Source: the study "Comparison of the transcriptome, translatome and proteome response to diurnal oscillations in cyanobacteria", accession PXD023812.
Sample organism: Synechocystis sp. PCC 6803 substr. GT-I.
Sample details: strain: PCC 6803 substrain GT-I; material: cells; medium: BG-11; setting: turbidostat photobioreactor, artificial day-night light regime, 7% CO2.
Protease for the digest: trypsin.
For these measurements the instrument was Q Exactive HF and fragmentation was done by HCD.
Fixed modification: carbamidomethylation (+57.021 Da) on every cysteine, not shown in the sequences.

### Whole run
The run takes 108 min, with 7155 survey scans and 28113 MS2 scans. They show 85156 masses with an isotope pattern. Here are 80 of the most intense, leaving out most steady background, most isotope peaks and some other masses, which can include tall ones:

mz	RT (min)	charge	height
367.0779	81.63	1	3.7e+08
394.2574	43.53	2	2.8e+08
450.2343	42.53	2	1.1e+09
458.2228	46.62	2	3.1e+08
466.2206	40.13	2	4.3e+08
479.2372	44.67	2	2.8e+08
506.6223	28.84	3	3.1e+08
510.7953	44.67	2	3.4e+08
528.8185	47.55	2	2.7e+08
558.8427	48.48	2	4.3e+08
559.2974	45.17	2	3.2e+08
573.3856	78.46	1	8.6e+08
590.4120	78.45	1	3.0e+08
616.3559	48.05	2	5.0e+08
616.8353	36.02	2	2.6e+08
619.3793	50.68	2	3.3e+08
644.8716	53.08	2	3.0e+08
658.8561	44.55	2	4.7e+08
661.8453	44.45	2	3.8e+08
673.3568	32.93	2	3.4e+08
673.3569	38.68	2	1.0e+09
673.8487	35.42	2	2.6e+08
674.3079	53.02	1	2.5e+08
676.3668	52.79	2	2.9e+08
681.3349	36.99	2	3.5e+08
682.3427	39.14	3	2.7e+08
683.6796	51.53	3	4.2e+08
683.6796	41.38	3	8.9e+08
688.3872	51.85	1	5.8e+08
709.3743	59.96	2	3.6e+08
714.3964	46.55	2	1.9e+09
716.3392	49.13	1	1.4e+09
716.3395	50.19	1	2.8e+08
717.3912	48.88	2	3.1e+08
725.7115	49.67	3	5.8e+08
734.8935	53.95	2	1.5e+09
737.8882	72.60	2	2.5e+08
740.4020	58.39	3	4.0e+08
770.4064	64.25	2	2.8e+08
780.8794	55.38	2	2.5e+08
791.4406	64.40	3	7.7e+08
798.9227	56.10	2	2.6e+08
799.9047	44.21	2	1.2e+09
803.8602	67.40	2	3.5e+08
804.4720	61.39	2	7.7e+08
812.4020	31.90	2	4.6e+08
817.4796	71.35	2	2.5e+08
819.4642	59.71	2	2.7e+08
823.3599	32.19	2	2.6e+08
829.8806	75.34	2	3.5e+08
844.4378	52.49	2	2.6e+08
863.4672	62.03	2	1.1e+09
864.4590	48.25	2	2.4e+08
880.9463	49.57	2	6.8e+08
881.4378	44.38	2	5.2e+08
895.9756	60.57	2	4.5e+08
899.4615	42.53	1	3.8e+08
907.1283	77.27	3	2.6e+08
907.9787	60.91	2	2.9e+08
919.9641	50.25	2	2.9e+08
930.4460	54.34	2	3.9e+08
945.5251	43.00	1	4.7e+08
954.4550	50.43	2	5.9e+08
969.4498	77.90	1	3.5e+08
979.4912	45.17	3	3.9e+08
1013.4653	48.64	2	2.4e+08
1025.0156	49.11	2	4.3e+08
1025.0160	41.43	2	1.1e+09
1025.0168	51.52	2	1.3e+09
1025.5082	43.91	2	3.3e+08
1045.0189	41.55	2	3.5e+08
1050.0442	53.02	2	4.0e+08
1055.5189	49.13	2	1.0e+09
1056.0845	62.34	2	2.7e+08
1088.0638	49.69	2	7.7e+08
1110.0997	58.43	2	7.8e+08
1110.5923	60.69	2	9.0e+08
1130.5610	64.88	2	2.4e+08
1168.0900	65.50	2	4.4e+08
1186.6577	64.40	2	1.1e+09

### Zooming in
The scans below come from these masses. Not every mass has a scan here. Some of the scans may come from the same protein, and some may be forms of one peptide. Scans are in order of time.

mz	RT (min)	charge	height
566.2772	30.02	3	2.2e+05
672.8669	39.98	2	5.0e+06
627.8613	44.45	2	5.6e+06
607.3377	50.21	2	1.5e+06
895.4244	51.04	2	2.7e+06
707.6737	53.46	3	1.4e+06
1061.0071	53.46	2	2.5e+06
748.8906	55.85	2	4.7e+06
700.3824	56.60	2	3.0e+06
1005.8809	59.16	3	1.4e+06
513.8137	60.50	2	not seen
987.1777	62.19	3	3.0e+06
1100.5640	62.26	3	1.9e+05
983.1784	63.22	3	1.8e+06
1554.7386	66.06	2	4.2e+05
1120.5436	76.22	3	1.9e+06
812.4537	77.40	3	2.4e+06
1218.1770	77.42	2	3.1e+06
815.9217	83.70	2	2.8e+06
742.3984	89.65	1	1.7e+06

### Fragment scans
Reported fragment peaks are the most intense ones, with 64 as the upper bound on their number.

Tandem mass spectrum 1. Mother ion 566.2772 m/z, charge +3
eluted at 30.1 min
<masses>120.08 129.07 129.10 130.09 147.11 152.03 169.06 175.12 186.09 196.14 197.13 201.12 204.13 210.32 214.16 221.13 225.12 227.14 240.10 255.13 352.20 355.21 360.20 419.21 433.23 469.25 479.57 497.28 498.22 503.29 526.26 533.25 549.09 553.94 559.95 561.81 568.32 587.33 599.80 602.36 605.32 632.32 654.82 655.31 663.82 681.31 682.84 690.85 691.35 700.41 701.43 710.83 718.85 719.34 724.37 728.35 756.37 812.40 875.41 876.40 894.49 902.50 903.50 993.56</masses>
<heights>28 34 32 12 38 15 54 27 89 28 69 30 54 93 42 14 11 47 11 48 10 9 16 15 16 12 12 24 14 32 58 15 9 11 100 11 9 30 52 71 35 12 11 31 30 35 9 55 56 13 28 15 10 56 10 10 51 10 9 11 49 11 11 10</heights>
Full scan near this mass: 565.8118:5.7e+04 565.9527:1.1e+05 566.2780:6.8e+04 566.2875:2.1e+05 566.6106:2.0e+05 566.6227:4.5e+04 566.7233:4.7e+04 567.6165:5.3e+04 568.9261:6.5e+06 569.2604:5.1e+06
Ions assigned: 175.12 is y1 | 360.20 is y4 | 587.33 is y6 | 700.41 is y7 | 894.49 is y9 | 993.56 is y10 | 497.28 is y10^2 | 561.81 is y11^2 | 605.32 is y12^2 | 690.85 is y14^2 | 756.37 is y15^2 | 186.09 is b2 | 169.06 is b2-NH3 | 691.35 is y14^2+i
Possible sequences: {"GQMGNSEVGHLNLGAGR": 0.99}
Source protein: 2,3-bisphosphoglycerate-independent phosphoglycerate mutase (gpmI, P74507)
Likely co-fragmented peptide: LDNSVVTQVR [z=2] - 503.29 is y4 | 602.36 is y5 | 701.43 is y6 | 902.50 is y8

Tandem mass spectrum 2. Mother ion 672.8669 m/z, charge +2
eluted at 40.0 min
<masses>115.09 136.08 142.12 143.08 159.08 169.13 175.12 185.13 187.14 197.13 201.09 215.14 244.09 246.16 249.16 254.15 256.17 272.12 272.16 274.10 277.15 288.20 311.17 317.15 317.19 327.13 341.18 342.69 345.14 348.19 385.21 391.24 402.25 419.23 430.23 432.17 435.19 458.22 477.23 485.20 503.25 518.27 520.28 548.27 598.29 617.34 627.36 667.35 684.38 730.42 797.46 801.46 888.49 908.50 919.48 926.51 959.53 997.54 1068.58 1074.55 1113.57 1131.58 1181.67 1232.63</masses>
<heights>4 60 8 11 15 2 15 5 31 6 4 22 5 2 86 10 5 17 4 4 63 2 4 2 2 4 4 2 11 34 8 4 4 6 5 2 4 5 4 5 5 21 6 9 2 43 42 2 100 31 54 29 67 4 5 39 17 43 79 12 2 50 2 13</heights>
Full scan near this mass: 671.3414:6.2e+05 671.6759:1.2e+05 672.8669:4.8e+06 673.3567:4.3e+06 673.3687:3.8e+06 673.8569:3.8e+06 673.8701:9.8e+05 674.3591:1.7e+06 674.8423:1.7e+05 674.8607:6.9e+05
Ions assigned: 175.12 is y1 | 288.20 is y2 | 402.25 is y3 | 627.36 is y5 | 684.38 is y6 | 342.69 is y6^2 | 797.46 is y7 | 926.51 is y8 | 997.54 is y9 | 1068.58 is y10 | 1181.67 is y11 | 277.15 is b2 | 348.19 is b3 | 419.23 is b4 | 548.27 is b5 | 667.35 is y6-NH3 | 908.50 is y8-H2O | 249.16 is a2 | 391.24 is a4 | 520.28 is a5 | 115.09 is int AA-CO | 143.08 is int AA | 185.13 is int LA | 201.09 is int AE | 256.17 is int LAA | 272.12 is int AAE | 385.21 is int LAAE | 136.08 is immonium Y
Possible sequences: {"YLAAELGPQNIR": 0.99}
Source protein: Enoyl-[acyl-carrier-protein] reductase [NADH] FabI (fabI, P73016)

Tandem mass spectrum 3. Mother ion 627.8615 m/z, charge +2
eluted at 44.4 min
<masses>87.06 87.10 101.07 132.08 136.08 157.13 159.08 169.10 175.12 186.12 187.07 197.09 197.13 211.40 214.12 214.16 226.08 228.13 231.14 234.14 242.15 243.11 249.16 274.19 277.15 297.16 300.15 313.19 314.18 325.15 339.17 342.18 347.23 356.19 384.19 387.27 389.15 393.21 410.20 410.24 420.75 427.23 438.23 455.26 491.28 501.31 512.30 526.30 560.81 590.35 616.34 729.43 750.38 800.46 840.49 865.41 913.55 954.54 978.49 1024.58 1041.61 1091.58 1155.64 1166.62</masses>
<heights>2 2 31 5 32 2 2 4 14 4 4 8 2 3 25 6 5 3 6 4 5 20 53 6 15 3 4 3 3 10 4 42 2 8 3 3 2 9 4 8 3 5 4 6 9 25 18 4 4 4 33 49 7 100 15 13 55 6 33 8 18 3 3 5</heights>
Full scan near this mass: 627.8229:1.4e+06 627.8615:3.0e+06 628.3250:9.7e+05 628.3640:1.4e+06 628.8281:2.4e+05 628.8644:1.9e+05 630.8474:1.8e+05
Ions assigned: 175.12 is y1 | 274.19 is y2 | 387.27 is y3 | 501.31 is y4 | 616.34 is y5 | 729.43 is y6 | 800.46 is y7 | 913.55 is y8 | 1041.61 is y9 | 1155.64 is y10 | 214.12 is b2 | 342.18 is b3 | 455.26 is b4 | 526.30 is b5 | 1024.58 is y9-NH3 | 512.30 is y9-H2O^2 | 197.09 is b2-NH3 | 325.15 is b3-NH3 | 438.23 is b4-NH3 | 186.12 is a2 | 314.18 is a3 | 214.16 is int QL-CO | 228.13 is int NL | 242.15 is int QL | 243.11 is int NQ | 300.15 is int AID | 313.19 is int QLA | 356.19 is int NQL | 427.23 is int NQLA | 87.06 is immonium N | 101.07 is immonium Q
Possible sequences: {"VNQLAIDNLVR": 0.99}
Source protein: D-isomer specific 2-hydroxyacid dehydrogenase family (slr2123, P73990)
Likely co-fragmented peptide: YILDCVGSLSK [z=2] - 234.14 is y2 | 277.15 is b2 | 347.23 is y3 | 491.28 is y5 | 590.35 is y6 | 750.38 is y7 | 865.41 is y8 | 978.49 is y9 | 1091.58 is y10

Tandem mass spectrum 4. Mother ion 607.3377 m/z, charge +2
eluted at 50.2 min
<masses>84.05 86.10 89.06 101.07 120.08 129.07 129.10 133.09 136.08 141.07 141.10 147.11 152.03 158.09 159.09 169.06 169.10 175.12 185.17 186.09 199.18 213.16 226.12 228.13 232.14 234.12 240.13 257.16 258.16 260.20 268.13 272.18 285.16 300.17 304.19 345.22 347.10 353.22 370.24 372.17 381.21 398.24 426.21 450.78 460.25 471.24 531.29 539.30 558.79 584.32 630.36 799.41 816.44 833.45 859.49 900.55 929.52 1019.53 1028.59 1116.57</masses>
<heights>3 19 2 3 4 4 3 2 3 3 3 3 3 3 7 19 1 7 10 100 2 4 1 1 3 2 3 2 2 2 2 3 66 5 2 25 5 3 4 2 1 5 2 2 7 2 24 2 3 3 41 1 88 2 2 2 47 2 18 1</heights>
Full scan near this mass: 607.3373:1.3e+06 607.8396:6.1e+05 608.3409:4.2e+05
Ions assigned: 175.12 is y1 | 232.14 is y2 | 345.22 is y3 | 460.25 is y4 | 531.29 is y5 | 630.36 is y6 | 816.44 is y7 | 929.52 is y8 | 1028.59 is y9 | 186.09 is b2 | 285.16 is b3 | 398.24 is b4 | 584.32 is b5 | 799.41 is y7-NH3 | 169.06 is b2-NH3 | 268.13 is b3-NH3 | 381.21 is b4-NH3 | 158.09 is a2 | 257.16 is a3 | 370.24 is a4 | 185.17 is int VI-CO | 213.16 is int VI | 228.13 is int QV | 272.18 is int IW-CO | 300.17 is int IW | 84.05 is immonium Q-NH3 | 86.10 is immonium L/I | 101.07 is immonium Q | 159.09 is immonium W
Possible sequences: {"GQVIWVADLGR": 0.99}
Source protein: Slr1043 protein (slr1043, P73007)

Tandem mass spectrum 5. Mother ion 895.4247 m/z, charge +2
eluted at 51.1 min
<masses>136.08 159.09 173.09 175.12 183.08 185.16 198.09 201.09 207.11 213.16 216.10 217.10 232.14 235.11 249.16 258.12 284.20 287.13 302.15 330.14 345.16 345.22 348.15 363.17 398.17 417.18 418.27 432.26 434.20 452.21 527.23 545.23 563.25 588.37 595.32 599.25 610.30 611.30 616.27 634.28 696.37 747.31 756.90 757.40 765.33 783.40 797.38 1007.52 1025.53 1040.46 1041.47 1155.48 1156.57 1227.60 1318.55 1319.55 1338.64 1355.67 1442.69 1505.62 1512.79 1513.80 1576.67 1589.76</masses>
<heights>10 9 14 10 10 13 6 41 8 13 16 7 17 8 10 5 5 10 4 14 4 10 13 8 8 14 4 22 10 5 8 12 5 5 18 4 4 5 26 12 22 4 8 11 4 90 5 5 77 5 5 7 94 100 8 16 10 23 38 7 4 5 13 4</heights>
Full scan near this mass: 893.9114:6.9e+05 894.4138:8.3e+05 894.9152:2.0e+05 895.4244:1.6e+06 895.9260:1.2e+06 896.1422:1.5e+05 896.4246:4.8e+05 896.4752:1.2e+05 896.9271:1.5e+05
Ions assigned: 175.12 is y1 | 232.14 is y2 | 345.22 is y3 | 432.26 is y4 | 595.32 is y5 | 696.37 is y6 | 783.40 is y7 | 1025.53 is y9 | 1156.57 is y10 | 1227.60 is y11 | 1355.67 is y12 | 1442.69 is y13 | 1589.76 is y14 | 201.09 is b2 | 348.15 is b3 | 563.25 is b5 | 634.28 is b6 | 765.33 is b7 | 1007.52 is y9-H2O | 1338.64 is y12-NH3 | 183.08 is b2-H2O | 330.14 is b3-H2O | 417.18 is b4-H2O | 545.23 is b5-H2O | 616.27 is b6-H2O | 747.31 is b7-H2O | 173.09 is a2 | 198.09 is int SQ-H2O | 207.11 is int FS-CO | 216.10 is int SQ | 217.10 is int FS-H2O | 235.11 is int FS | 287.13 is int SQA | 345.16 is int FSQ-H2O | 363.17 is int FSQ | 434.20 is int AFSQ | 136.08 is immonium Y
Possible sequences: {"EAFSQAMEISTYSLGR": 0.99}
Source protein: Enoyl-[acyl-carrier-protein] reductase [NADH] FabI (fabI, P73016)

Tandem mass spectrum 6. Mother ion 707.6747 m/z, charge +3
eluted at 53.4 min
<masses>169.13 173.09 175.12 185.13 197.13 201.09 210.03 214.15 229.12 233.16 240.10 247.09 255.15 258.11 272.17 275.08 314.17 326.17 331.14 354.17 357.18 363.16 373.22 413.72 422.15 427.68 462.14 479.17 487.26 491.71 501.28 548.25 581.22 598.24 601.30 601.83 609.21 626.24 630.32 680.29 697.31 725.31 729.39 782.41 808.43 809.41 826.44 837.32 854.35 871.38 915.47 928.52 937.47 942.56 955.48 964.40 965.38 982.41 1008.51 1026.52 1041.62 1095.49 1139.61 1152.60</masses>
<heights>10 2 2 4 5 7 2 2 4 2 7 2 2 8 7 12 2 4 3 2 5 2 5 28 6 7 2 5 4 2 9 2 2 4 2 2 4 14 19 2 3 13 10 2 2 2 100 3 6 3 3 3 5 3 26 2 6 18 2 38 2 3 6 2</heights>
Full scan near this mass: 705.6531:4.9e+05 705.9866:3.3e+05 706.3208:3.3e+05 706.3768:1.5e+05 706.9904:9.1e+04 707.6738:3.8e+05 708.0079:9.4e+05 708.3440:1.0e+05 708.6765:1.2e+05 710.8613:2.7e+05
Ions assigned: 175.12 is y1 | 272.17 is y2 | 373.22 is y3 | 501.28 is y4 | 630.32 is y5 | 729.39 is y6 | 826.44 is y7 | 413.72 is y7^2 | 955.48 is y8 | 1026.52 is y9 | 1139.61 is y10 | 275.08 is b2 | 422.15 is b3 | 479.17 is b4 | 626.24 is b5 | 725.31 is b6 | 854.35 is b7 | 982.41 is b8 | 1095.49 is b9 | 255.15 is y2-NH3 | 808.43 is y7-H2O | 809.41 is y7-NH3 | 937.47 is y8-H2O | 1008.51 is y9-H2O | 462.14 is b4-NH3 | 609.21 is b5-NH3 | 837.32 is b7-NH3 | 964.40 is b8-H2O | 965.38 is b8-NH3 | 247.09 is a2 | 598.24 is a5 | 697.31 is a6 | 169.13 is int PV-CO | 173.09 is int AE-CO | 185.13 is int IA | 197.13 is int PV | 201.09 is int AE | 229.12 is int VE | 240.10 is int EQ-H2O | 258.11 is int EQ | 314.17 is int IAE | 326.17 is int EPV | 357.18 is int VEQ
Possible sequences: {"NCFGFVEQIAEPVEQTPR": 0.99}
Source protein: Sll0518 protein (sll0518, Q55466)

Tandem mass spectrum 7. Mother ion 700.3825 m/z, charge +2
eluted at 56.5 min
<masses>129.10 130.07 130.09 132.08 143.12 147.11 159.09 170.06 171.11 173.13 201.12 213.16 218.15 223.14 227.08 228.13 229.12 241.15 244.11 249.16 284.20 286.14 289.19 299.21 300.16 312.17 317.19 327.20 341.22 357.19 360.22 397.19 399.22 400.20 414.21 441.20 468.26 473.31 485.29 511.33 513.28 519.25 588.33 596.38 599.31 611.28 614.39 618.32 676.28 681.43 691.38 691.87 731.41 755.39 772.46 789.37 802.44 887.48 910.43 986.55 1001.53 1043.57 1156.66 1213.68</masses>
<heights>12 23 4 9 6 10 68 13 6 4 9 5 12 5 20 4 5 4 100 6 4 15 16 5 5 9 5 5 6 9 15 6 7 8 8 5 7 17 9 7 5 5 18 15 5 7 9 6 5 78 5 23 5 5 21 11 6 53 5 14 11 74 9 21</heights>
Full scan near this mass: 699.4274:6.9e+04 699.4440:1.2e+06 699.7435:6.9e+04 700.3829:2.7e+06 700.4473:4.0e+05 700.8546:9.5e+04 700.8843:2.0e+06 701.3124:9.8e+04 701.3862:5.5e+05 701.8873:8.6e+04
Ions assigned: 147.11 is y1 | 218.15 is y2 | 289.19 is y3 | 360.22 is y4 | 473.31 is y5 | 588.33 is y6 | 772.46 is y8 | 887.48 is y9 | 986.55 is y10 | 1043.57 is y11 | 1156.66 is y12 | 1213.68 is y13 | 244.11 is b2 | 357.19 is b3 | 414.21 is b4 | 513.28 is b5 | 129.10 is y1-H2O | 130.09 is y1-NH3 | 201.12 is y2-NH3 | 485.29 is a5 | 691.38 is prec-H2O^2 | 691.87 is prec-NH3^2 | 143.12 is int GI-CO | 171.11 is int GI | 228.13 is int GIG | 229.12 is int ID | 286.14 is int VDA | 300.16 is int DAI | 327.20 is int GIGV | 399.22 is int VDAI | 159.09 is immonium W
Possible sequences: {"WGIGVDAIDLAAAK": 0.99}
Source protein: D-isomer specific 2-hydroxyacid dehydrogenase family (slr2123, P73990)

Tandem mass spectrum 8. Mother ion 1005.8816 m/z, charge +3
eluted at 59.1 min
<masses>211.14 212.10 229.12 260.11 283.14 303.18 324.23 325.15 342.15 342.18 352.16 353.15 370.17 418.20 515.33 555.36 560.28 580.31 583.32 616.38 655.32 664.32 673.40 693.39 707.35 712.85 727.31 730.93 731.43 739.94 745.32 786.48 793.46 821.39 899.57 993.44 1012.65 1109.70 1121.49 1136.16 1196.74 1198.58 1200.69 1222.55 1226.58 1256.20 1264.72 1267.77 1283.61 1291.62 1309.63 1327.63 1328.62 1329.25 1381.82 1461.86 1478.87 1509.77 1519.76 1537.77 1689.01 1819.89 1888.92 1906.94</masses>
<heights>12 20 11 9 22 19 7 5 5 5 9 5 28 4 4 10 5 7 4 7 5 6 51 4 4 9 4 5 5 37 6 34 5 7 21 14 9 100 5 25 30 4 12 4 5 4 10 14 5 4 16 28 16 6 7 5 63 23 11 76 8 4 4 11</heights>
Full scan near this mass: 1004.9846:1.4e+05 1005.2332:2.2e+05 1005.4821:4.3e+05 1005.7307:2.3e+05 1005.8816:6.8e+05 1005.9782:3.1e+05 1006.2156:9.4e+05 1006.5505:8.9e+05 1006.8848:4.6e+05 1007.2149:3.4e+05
Ions assigned: 515.33 is y4 | 616.38 is y5 | 673.40 is y6 | 786.48 is y7 | 899.57 is y8 | 1012.65 is y9 | 1109.70 is y10 | 555.36 is y10^2 | 1196.74 is y11 | 1267.77 is y12 | 1381.82 is y13 | 1478.87 is y14 | 739.94 is y14^2 | 1689.01 is y16 | 1136.16 is y21^2 | 1200.69 is y22^2 | 1264.72 is y23^2 | 229.12 is b2 | 745.32 is b6 | 1226.58 is b10 | 1327.63 is b11 | 664.32 is b11^2 | 712.85 is b12^2 | 1537.77 is b13 | 1819.89 is b16 | 1906.94 is b17 | 730.93 is y14-H2O^2 | 731.43 is y14-NH3^2 | 1256.20 is y23-NH3^2 | 342.15 is b3-H2O | 727.31 is b6-H2O | 1309.63 is b11-H2O | 655.32 is b11-H2O^2 | 1519.76 is b13-H2O | 1888.92 is b17-H2O | 1198.58 is a10 | 1509.77 is a13 | 211.14 is int PI | 212.10 is int PN | 260.11 is int MQ | 283.14 is int PNA | 324.23 is int PLL | 370.17 is int PNAS | 580.31 is int PIPNAS | 583.32 is int PDRIT
Possible sequences: {"EVMQQEPDRITPIPNASPLLLGTINLR": 0.99}
Source protein: Slr1043 protein (slr1043, P73007)

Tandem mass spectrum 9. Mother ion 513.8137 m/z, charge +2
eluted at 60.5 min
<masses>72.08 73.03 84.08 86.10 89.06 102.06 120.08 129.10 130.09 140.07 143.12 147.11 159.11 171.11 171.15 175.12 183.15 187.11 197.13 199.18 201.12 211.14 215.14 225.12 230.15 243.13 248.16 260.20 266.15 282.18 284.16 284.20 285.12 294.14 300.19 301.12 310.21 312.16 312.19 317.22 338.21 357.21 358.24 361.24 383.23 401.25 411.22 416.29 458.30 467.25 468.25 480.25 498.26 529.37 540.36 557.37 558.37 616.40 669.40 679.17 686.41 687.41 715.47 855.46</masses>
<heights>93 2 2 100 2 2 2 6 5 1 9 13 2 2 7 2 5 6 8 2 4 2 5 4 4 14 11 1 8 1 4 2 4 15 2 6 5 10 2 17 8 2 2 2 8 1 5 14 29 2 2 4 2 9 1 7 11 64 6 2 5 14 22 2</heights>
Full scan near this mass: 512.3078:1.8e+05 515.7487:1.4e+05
Ions assigned: 147.11 is y1 | 260.20 is y2 | 317.22 is y3 | 416.29 is y4 | 529.37 is y5 | 616.40 is y6 | 715.47 is y7 | 358.24 is y7^2 | 458.30 is y9^2 | 312.16 is b3 | 411.22 is b4 | 498.26 is b5 | 129.10 is y1-H2O | 130.09 is y1-NH3 | 300.19 is y3-NH3 | 294.14 is b3-H2O | 480.25 is b5-H2O | 284.16 is a3 | 383.23 is a4 | 143.12 is int GL-CO | 159.11 is int VS-CO | 171.11 is int GL | 187.11 is int VS | 201.12 is int TV | 357.21 is int SLVG | 72.08 is immonium V | 84.08 is immonium K-NH3 | 86.10 is immonium L/I
Possible sequences: {"[Gln->pyro-Glu]-QTVVSLVGLK": 0.99}
Source protein: Slr0458 protein (slr0458, P74697)

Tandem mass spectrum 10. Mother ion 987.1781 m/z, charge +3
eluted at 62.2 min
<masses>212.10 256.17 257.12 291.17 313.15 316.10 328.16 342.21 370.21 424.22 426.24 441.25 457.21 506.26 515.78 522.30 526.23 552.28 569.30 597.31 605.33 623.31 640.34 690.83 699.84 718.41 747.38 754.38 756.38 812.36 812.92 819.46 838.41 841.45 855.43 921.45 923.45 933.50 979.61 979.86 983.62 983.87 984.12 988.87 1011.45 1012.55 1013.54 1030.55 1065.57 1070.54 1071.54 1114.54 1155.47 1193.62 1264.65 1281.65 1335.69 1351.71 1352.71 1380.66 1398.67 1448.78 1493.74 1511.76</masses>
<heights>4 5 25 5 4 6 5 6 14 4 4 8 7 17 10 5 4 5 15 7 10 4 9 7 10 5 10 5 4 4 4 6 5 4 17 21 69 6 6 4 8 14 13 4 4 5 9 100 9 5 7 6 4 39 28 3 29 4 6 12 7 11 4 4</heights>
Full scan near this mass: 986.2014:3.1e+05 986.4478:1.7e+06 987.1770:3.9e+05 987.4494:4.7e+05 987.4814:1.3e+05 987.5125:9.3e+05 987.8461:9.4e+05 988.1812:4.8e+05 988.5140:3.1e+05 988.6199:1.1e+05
Ions assigned: 291.17 is y3 | 506.26 is y5 | 605.33 is y6 | 718.41 is y7 | 819.46 is y8 | 933.50 is y9 | 1030.55 is y10 | 515.78 is y10^2 | 1193.62 is y11 | 597.31 is y11^2 | 1264.65 is y12 | 1335.69 is y13 | 1448.78 is y14 | 257.12 is b3 | 370.21 is b4 | 441.25 is b5 | 569.30 is b6 | 640.34 is b7 | 754.38 is b8 | 855.43 is b9 | 1065.57 is b11 | 1398.67 is b14 | 1511.76 is b15 | 1012.55 is y10-H2O | 424.22 is b5-NH3 | 552.28 is b6-NH3 | 623.31 is b7-NH3 | 838.41 is b9-NH3 | 1380.66 is b14-H2O | 1493.74 is b15-H2O | 342.21 is a4 | 212.10 is int PN | 256.17 is int AIA | 313.15 is int NTP | 426.24 is int NTPI | 457.21 is int PIMD
Possible sequences: {"ANAIAQANTPIMDSLIAAYPNTLVNTSGK": 0.99}
Source protein: 2,3-bisphosphoglycerate-independent phosphoglycerate mutase (gpmI, P74507)

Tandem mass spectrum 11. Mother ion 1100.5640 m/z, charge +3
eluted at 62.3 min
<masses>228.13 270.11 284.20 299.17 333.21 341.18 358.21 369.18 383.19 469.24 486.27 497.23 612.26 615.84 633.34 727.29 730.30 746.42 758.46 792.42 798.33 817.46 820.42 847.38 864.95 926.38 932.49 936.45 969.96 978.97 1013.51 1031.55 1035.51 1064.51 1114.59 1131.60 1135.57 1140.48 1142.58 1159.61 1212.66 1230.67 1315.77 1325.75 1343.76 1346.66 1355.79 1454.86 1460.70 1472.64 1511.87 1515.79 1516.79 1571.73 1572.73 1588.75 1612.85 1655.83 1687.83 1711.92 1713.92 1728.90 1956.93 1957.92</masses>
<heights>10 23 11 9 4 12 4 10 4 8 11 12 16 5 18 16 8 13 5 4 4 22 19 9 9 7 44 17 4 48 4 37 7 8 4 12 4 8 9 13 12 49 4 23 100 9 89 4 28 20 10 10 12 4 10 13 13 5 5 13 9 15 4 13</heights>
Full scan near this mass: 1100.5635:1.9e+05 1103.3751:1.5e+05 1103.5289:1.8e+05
Ions assigned: 333.21 is y3 | 486.27 is y4 | 633.34 is y5 | 746.42 is y6 | 817.46 is y7 | 932.49 is y8 | 1031.55 is y9 | 1159.61 is y10 | 1460.70 is y13 | 1588.75 is y14 | 1687.83 is y15 | 1956.93 is y18 | 978.97 is y18^2 | 820.42 is b7 | 1131.60 is b10 | 1230.67 is b11 | 615.84 is b11^2 | 1343.76 is b12 | 1612.85 is b15 | 1711.92 is b16 | 1035.51 is b19^2 | 469.24 is y4-NH3 | 1142.58 is y10-NH3 | 1571.73 is y14-NH3 | 969.96 is y18-H2O^2 | 1212.66 is b11-H2O | 1325.75 is b12-H2O | 792.42 is a7 | 1315.77 is a12 | 228.13 is int VQ | 270.11 is int PGD | 299.17 is int AQV | 369.18 is int PGDV | 383.19 is int LPGD | 497.23 is int PGDVQ | 612.26 is int PGDVQD
Possible sequences: {"ELTEPLHPTLVLPGDVQDDAQVDALFH[Oxidation]SVK": 0.80}
Source protein: Enoyl-[acyl-carrier-protein] reductase [NADH] FabI (fabI, P73016), if the peptide is right

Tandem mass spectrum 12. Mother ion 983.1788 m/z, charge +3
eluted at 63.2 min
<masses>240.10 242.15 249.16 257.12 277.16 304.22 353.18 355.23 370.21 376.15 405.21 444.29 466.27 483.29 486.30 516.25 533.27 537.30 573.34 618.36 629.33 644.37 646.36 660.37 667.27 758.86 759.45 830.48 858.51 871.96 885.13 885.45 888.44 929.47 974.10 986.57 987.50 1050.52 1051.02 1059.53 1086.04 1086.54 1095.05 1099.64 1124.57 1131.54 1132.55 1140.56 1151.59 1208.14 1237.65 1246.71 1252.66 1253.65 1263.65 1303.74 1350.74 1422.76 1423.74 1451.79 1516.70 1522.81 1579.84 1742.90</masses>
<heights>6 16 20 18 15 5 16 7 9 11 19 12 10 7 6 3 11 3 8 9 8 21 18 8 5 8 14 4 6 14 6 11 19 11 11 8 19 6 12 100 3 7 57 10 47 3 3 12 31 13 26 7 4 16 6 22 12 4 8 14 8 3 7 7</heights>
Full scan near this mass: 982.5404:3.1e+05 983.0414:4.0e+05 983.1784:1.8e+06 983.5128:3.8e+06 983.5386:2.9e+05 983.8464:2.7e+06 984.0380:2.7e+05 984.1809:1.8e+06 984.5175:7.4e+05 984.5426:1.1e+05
Ions assigned: 444.29 is y4 | 573.34 is y5 | 644.37 is y6 | 888.44 is y8 | 1124.57 is y10 | 1237.65 is y11 | 1350.74 is y12 | 1451.79 is y13 | 1579.84 is y14 | 1742.90 is y15 | 871.96 is y15^2 | 929.47 is y16^2 | 1059.53 is y18^2 | 1151.59 is y20^2 | 1208.14 is y21^2 | 277.16 is b2 | 405.21 is b3 | 533.27 is b4 | 646.36 is b5 | 830.48 is b7 | 1050.52 is y18-H2O^2 | 1051.02 is y18-NH3^2 | 1263.65 is y22-NH3^2 | 516.25 is b4-NH3 | 629.33 is b5-NH3 | 249.16 is a2 | 618.36 is a5 | 242.15 is int LQ | 257.12 is int QQ | 355.23 is int QLL | 370.21 is int LQQ | 376.15 is int PYD | 483.29 is int LQQL | 667.27 is int PYDYQ
Possible sequences: {"YLQQLLAPYDYQTLLHVEDAEVGIR": 0.99}
Source protein: Slr0458 protein (slr0458, P74697)

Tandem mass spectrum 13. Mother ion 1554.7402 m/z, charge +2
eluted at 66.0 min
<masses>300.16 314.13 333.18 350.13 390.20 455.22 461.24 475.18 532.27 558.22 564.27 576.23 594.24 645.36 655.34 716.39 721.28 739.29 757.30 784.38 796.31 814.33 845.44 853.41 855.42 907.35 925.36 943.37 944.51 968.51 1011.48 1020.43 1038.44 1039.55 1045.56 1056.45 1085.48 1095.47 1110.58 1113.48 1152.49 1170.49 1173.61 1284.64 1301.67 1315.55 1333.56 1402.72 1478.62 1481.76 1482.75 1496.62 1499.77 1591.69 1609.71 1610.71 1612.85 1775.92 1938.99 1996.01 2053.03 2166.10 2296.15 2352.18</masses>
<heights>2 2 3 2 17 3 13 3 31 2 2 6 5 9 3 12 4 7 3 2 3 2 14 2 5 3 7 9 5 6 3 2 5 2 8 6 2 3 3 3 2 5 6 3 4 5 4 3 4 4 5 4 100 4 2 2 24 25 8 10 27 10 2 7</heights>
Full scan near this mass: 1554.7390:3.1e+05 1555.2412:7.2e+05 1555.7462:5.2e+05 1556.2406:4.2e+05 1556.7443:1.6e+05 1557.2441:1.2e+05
Ions assigned: 333.18 is y3 | 390.20 is y4 | 461.24 is y5 | 532.27 is y6 | 645.36 is y7 | 716.39 is y8 | 845.44 is y9 | 944.51 is y10 | 1045.56 is y11 | 1173.61 is y12 | 1301.67 is y13 | 1402.72 is y14 | 1499.77 is y15 | 1612.85 is y16 | 1775.92 is y17 | 1938.99 is y18 | 1996.01 is y19 | 2053.03 is y20 | 2166.10 is y21 | 2352.18 is y23 | 594.24 is b5 | 757.30 is b6 | 814.33 is b7 | 943.37 is b8 | 1056.45 is b9 | 1113.48 is b10 | 1170.49 is b11 | 1333.56 is b12 | 1496.62 is b13 | 1609.71 is b14 | 1284.64 is y13-NH3 | 1481.76 is y15-H2O | 1482.75 is y15-NH3 | 475.18 is b4-H2O | 576.23 is b5-H2O | 739.29 is b6-H2O | 796.31 is b7-H2O | 925.36 is b8-H2O | 1038.44 is b9-H2O | 1095.47 is b10-H2O | 1152.49 is b11-H2O | 1315.55 is b12-H2O | 1478.62 is b13-H2O | 1591.69 is b14-H2O | 1085.48 is a10 | 300.16 is int GEL | 350.13 is int YGE | 455.22 is int PTQQ | 655.34 is int PTQQTV | 1610.71 is b14+i
Possible sequences: {"DFTETYGELGGYYLPTQQTVEAIAAGGEK": 0.99}
Source protein: Slr1900 protein (slr1900, P73328)

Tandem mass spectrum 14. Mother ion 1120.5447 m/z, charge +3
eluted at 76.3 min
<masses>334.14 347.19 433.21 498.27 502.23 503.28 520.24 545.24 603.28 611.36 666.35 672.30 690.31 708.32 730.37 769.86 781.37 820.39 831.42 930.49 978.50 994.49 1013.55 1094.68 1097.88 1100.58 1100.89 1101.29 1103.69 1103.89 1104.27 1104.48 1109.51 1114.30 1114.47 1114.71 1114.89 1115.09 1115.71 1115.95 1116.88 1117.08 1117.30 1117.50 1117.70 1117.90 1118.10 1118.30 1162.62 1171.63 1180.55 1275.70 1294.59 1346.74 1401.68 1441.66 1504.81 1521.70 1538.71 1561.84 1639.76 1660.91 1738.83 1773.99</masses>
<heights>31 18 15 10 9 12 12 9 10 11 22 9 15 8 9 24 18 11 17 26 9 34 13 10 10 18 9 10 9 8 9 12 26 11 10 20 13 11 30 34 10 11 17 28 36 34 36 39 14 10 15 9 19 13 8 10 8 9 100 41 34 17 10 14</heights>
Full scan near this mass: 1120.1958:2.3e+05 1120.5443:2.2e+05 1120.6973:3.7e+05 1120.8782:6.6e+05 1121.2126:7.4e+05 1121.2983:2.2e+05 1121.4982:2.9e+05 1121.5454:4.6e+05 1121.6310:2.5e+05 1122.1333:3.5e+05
Ions assigned: 347.19 is y3 | 503.28 is y5 | 666.35 is y6 | 781.37 is y7 | 994.49 is y10 | 1109.51 is y11 | 1180.55 is y12 | 1294.59 is y13 | 1441.66 is y14 | 1538.71 is y15 | 769.86 is y15^2 | 1639.76 is y16 | 820.39 is y16^2 | 1738.83 is y17 | 334.14 is b3 | 433.21 is b4 | 520.24 is b5 | 708.32 is b7 | 1521.70 is y15-NH3 | 502.23 is b5-H2O | 603.28 is b6-H2O | 690.31 is b7-H2O | 498.27 is int PFGPV | 545.24 is int PFNAD | 611.36 is int PFGPVL
Possible sequences: {"ADFVSTSPFGPVLTAMVTPFNADGGVDYGVAEK": 0.99}
Source protein: 4-hydroxy-tetrahydrodipicolinate synthase (dapA, Q55513)

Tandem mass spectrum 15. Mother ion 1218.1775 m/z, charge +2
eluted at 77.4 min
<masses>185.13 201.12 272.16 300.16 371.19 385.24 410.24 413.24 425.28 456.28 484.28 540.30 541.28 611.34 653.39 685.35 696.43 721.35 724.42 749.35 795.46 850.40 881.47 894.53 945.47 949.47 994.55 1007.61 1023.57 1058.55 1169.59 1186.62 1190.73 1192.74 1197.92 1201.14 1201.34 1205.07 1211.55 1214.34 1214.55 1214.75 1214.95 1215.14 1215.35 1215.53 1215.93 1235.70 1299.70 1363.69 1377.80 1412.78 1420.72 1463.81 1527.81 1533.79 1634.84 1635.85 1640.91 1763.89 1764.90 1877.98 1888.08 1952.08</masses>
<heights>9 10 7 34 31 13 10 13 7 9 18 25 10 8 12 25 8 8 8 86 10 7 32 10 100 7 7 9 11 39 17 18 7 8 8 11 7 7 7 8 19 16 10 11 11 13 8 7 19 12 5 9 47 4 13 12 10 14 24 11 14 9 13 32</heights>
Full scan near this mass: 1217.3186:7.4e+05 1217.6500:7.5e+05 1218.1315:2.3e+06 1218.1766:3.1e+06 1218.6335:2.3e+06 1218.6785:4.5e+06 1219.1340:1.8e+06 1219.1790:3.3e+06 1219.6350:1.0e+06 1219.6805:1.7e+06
Ions assigned: 749.35 is y7 | 945.47 is y9 | 1058.55 is y10 | 1186.62 is y11 | 1299.70 is y12 | 1412.78 is y13 | 1527.81 is y14 | 1640.91 is y15 | 1952.08 is y18 | 185.13 is b2 | 300.16 is b3 | 413.24 is b4 | 484.28 is b5 | 795.46 is b8 | 1023.57 is b10 | 1377.80 is b13 | 685.35 is y7-CH4SO | 881.47 is y9-CH4SO | 994.55 is y10-CH4SO | 1169.59 is y11-NH3 | 1235.70 is y12-CH4SO | 1463.81 is y14-CH4SO | 1888.08 is y18-CH4SO | 272.16 is a3 | 385.24 is a4 | 456.28 is a5 | 371.19 is int ADIA | 425.28 is int PTIL | 540.30 is int PTILD | 653.39 is int PTILDI
Possible sequences: {"LADIAPTILDILQLPVPAEM[Oxidation]TGK": 0.99}
Source protein: 2,3-bisphosphoglycerate-independent phosphoglycerate mutase (gpmI, P74507)
Likely co-fragmented peptide: SIAVGMIETLGFPAVVEAADSMVK [z=2] - 201.12 is b2 | 721.35 is y7 | 850.40 is y8 | 949.47 is y9 | 1363.69 is y13 | 1420.72 is y14 | 1533.79 is y15 | 1634.84 is y16 | 1763.89 is y17

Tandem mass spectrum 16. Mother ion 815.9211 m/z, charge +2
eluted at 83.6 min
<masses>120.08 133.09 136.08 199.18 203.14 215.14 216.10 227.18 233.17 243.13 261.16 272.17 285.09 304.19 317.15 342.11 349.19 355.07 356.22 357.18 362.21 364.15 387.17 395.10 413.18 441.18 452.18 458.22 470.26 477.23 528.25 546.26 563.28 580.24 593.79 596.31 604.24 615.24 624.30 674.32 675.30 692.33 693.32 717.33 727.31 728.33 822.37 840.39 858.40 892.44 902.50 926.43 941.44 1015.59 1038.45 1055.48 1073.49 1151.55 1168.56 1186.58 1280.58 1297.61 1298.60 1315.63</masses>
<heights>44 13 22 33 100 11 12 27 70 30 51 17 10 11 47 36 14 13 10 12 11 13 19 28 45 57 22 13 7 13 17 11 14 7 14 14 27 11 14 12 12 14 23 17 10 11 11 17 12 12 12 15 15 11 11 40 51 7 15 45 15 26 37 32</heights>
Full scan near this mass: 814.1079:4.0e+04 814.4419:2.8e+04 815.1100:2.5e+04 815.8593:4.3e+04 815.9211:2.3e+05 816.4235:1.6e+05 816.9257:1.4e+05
Ions assigned: 203.14 is y2 | 261.16 is b2 | 362.21 is b3 | 477.23 is b4 | 624.30 is b5 | 858.40 is b7 | 1073.49 is b9 | 1186.58 is b10 | 1315.63 is b11 | 902.50 is y8-H2O | 693.32 is b6-H2O | 840.39 is b7-H2O | 941.44 is b8-H2O | 1055.48 is b9-H2O | 1168.56 is b10-H2O | 1297.61 is b11-H2O | 1298.60 is b11-NH3 | 233.17 is a2 | 596.31 is a5 | 199.18 is int LL-CO | 215.14 is int LE-CO | 216.10 is int TN | 227.18 is int LL | 243.13 is int LE | 356.22 is int LEL | 357.18 is int NLE | 364.15 is int FTD | 458.22 is int TNLE | 470.26 is int NLEL | 120.08 is immonium F
Possible sequences: {"IFTDFSFTNLELLA": 0.99}
Source protein: Slr1900 protein (slr1900, P73328)

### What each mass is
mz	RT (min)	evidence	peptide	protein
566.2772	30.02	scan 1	GQMGNSEVGHLNLGAGR	gpmI
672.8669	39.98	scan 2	YLAAELGPQNIR	fabI
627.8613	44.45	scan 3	VNQLAIDNLVR	D-isomer specific 2-hydroxyacid dehydrogenase family (P73990)
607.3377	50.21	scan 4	GQVIWVADLGR	Slr1043 protein (P73007)
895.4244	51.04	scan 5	EAFSQAMEISTYSLGR	fabI
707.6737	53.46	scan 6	NCFGFVEQIAEPVEQTPR	Sll0518 protein (Q55466)
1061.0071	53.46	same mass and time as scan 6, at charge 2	NCFGFVEQIAEPVEQTPR	Sll0518 protein (Q55466)
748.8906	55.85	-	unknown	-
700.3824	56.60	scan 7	WGIGVDAIDLAAAK	D-isomer specific 2-hydroxyacid dehydrogenase family (P73990)
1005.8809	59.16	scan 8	EVMQQEPDRITPIPNASPLLLGTINLR	Slr1043 protein (P73007)
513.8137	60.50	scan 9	[Gln->pyro-Glu]-QTVVSLVGLK	Slr0458 protein (P74697)
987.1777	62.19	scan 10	ANAIAQANTPIMDSLIAAYPNTLVNTSGK	gpmI
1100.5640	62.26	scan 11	ELTEPLHPTLVLPGDVQDDAQVDALFH[Oxidation]SVK (uncertain)	fabI, if the peptide is right
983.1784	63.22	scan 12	YLQQLLAPYDYQTLLHVEDAEVGIR	Slr0458 protein (P74697)
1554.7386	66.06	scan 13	DFTETYGELGGYYLPTQQTVEAIAAGGEK	Slr1900 protein (P73328)
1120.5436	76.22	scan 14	ADFVSTSPFGPVLTAMVTPFNADGGVDYGVAEK	dapA
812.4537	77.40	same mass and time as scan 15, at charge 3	LADIAPTILDILQLPVPAEM[Oxidation]TGK	gpmI
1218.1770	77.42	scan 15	LADIAPTILDILQLPVPAEM[Oxidation]TGK	gpmI
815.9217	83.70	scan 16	IFTDFSFTNLELLA	Slr1900 protein (P73328)
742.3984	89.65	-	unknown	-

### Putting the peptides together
- Scans 1, 10 and 15: 3 peptides of 2,3-bisphosphoglycerate-independent phosphoglycerate mutase (gpmI, P74507). These scans cover residues 25-53, 60-76 and 489-511 of its 532 residues.
- Scans 2 and 5: 2 peptides of Enoyl-[acyl-carrier-protein] reductase [NADH] FabI (fabI, P73016). These scans cover residues 113-128 and 174-185 of its 258 residues. Scan 11 may belong here too.
- Scans 3 and 7: 2 peptides of D-isomer specific 2-hydroxyacid dehydrogenase family (slr2123, P73990). These scans cover residues 80-93 and 299-309 of its 318 residues.
- Scans 4 and 8: 2 peptides of Slr1043 protein (slr1043, P73007). These scans cover residues 56-93 of its 187 residues.
- Scans 9 and 12: 2 peptides of Slr0458 protein (slr0458, P74697). These scans cover residues 41-50 and 147-171 of its 211 residues.
- Scans 13 and 16: 2 peptides of Slr1900 protein (slr1900, P73328). These scans cover residues 205-247 of its 247 residues.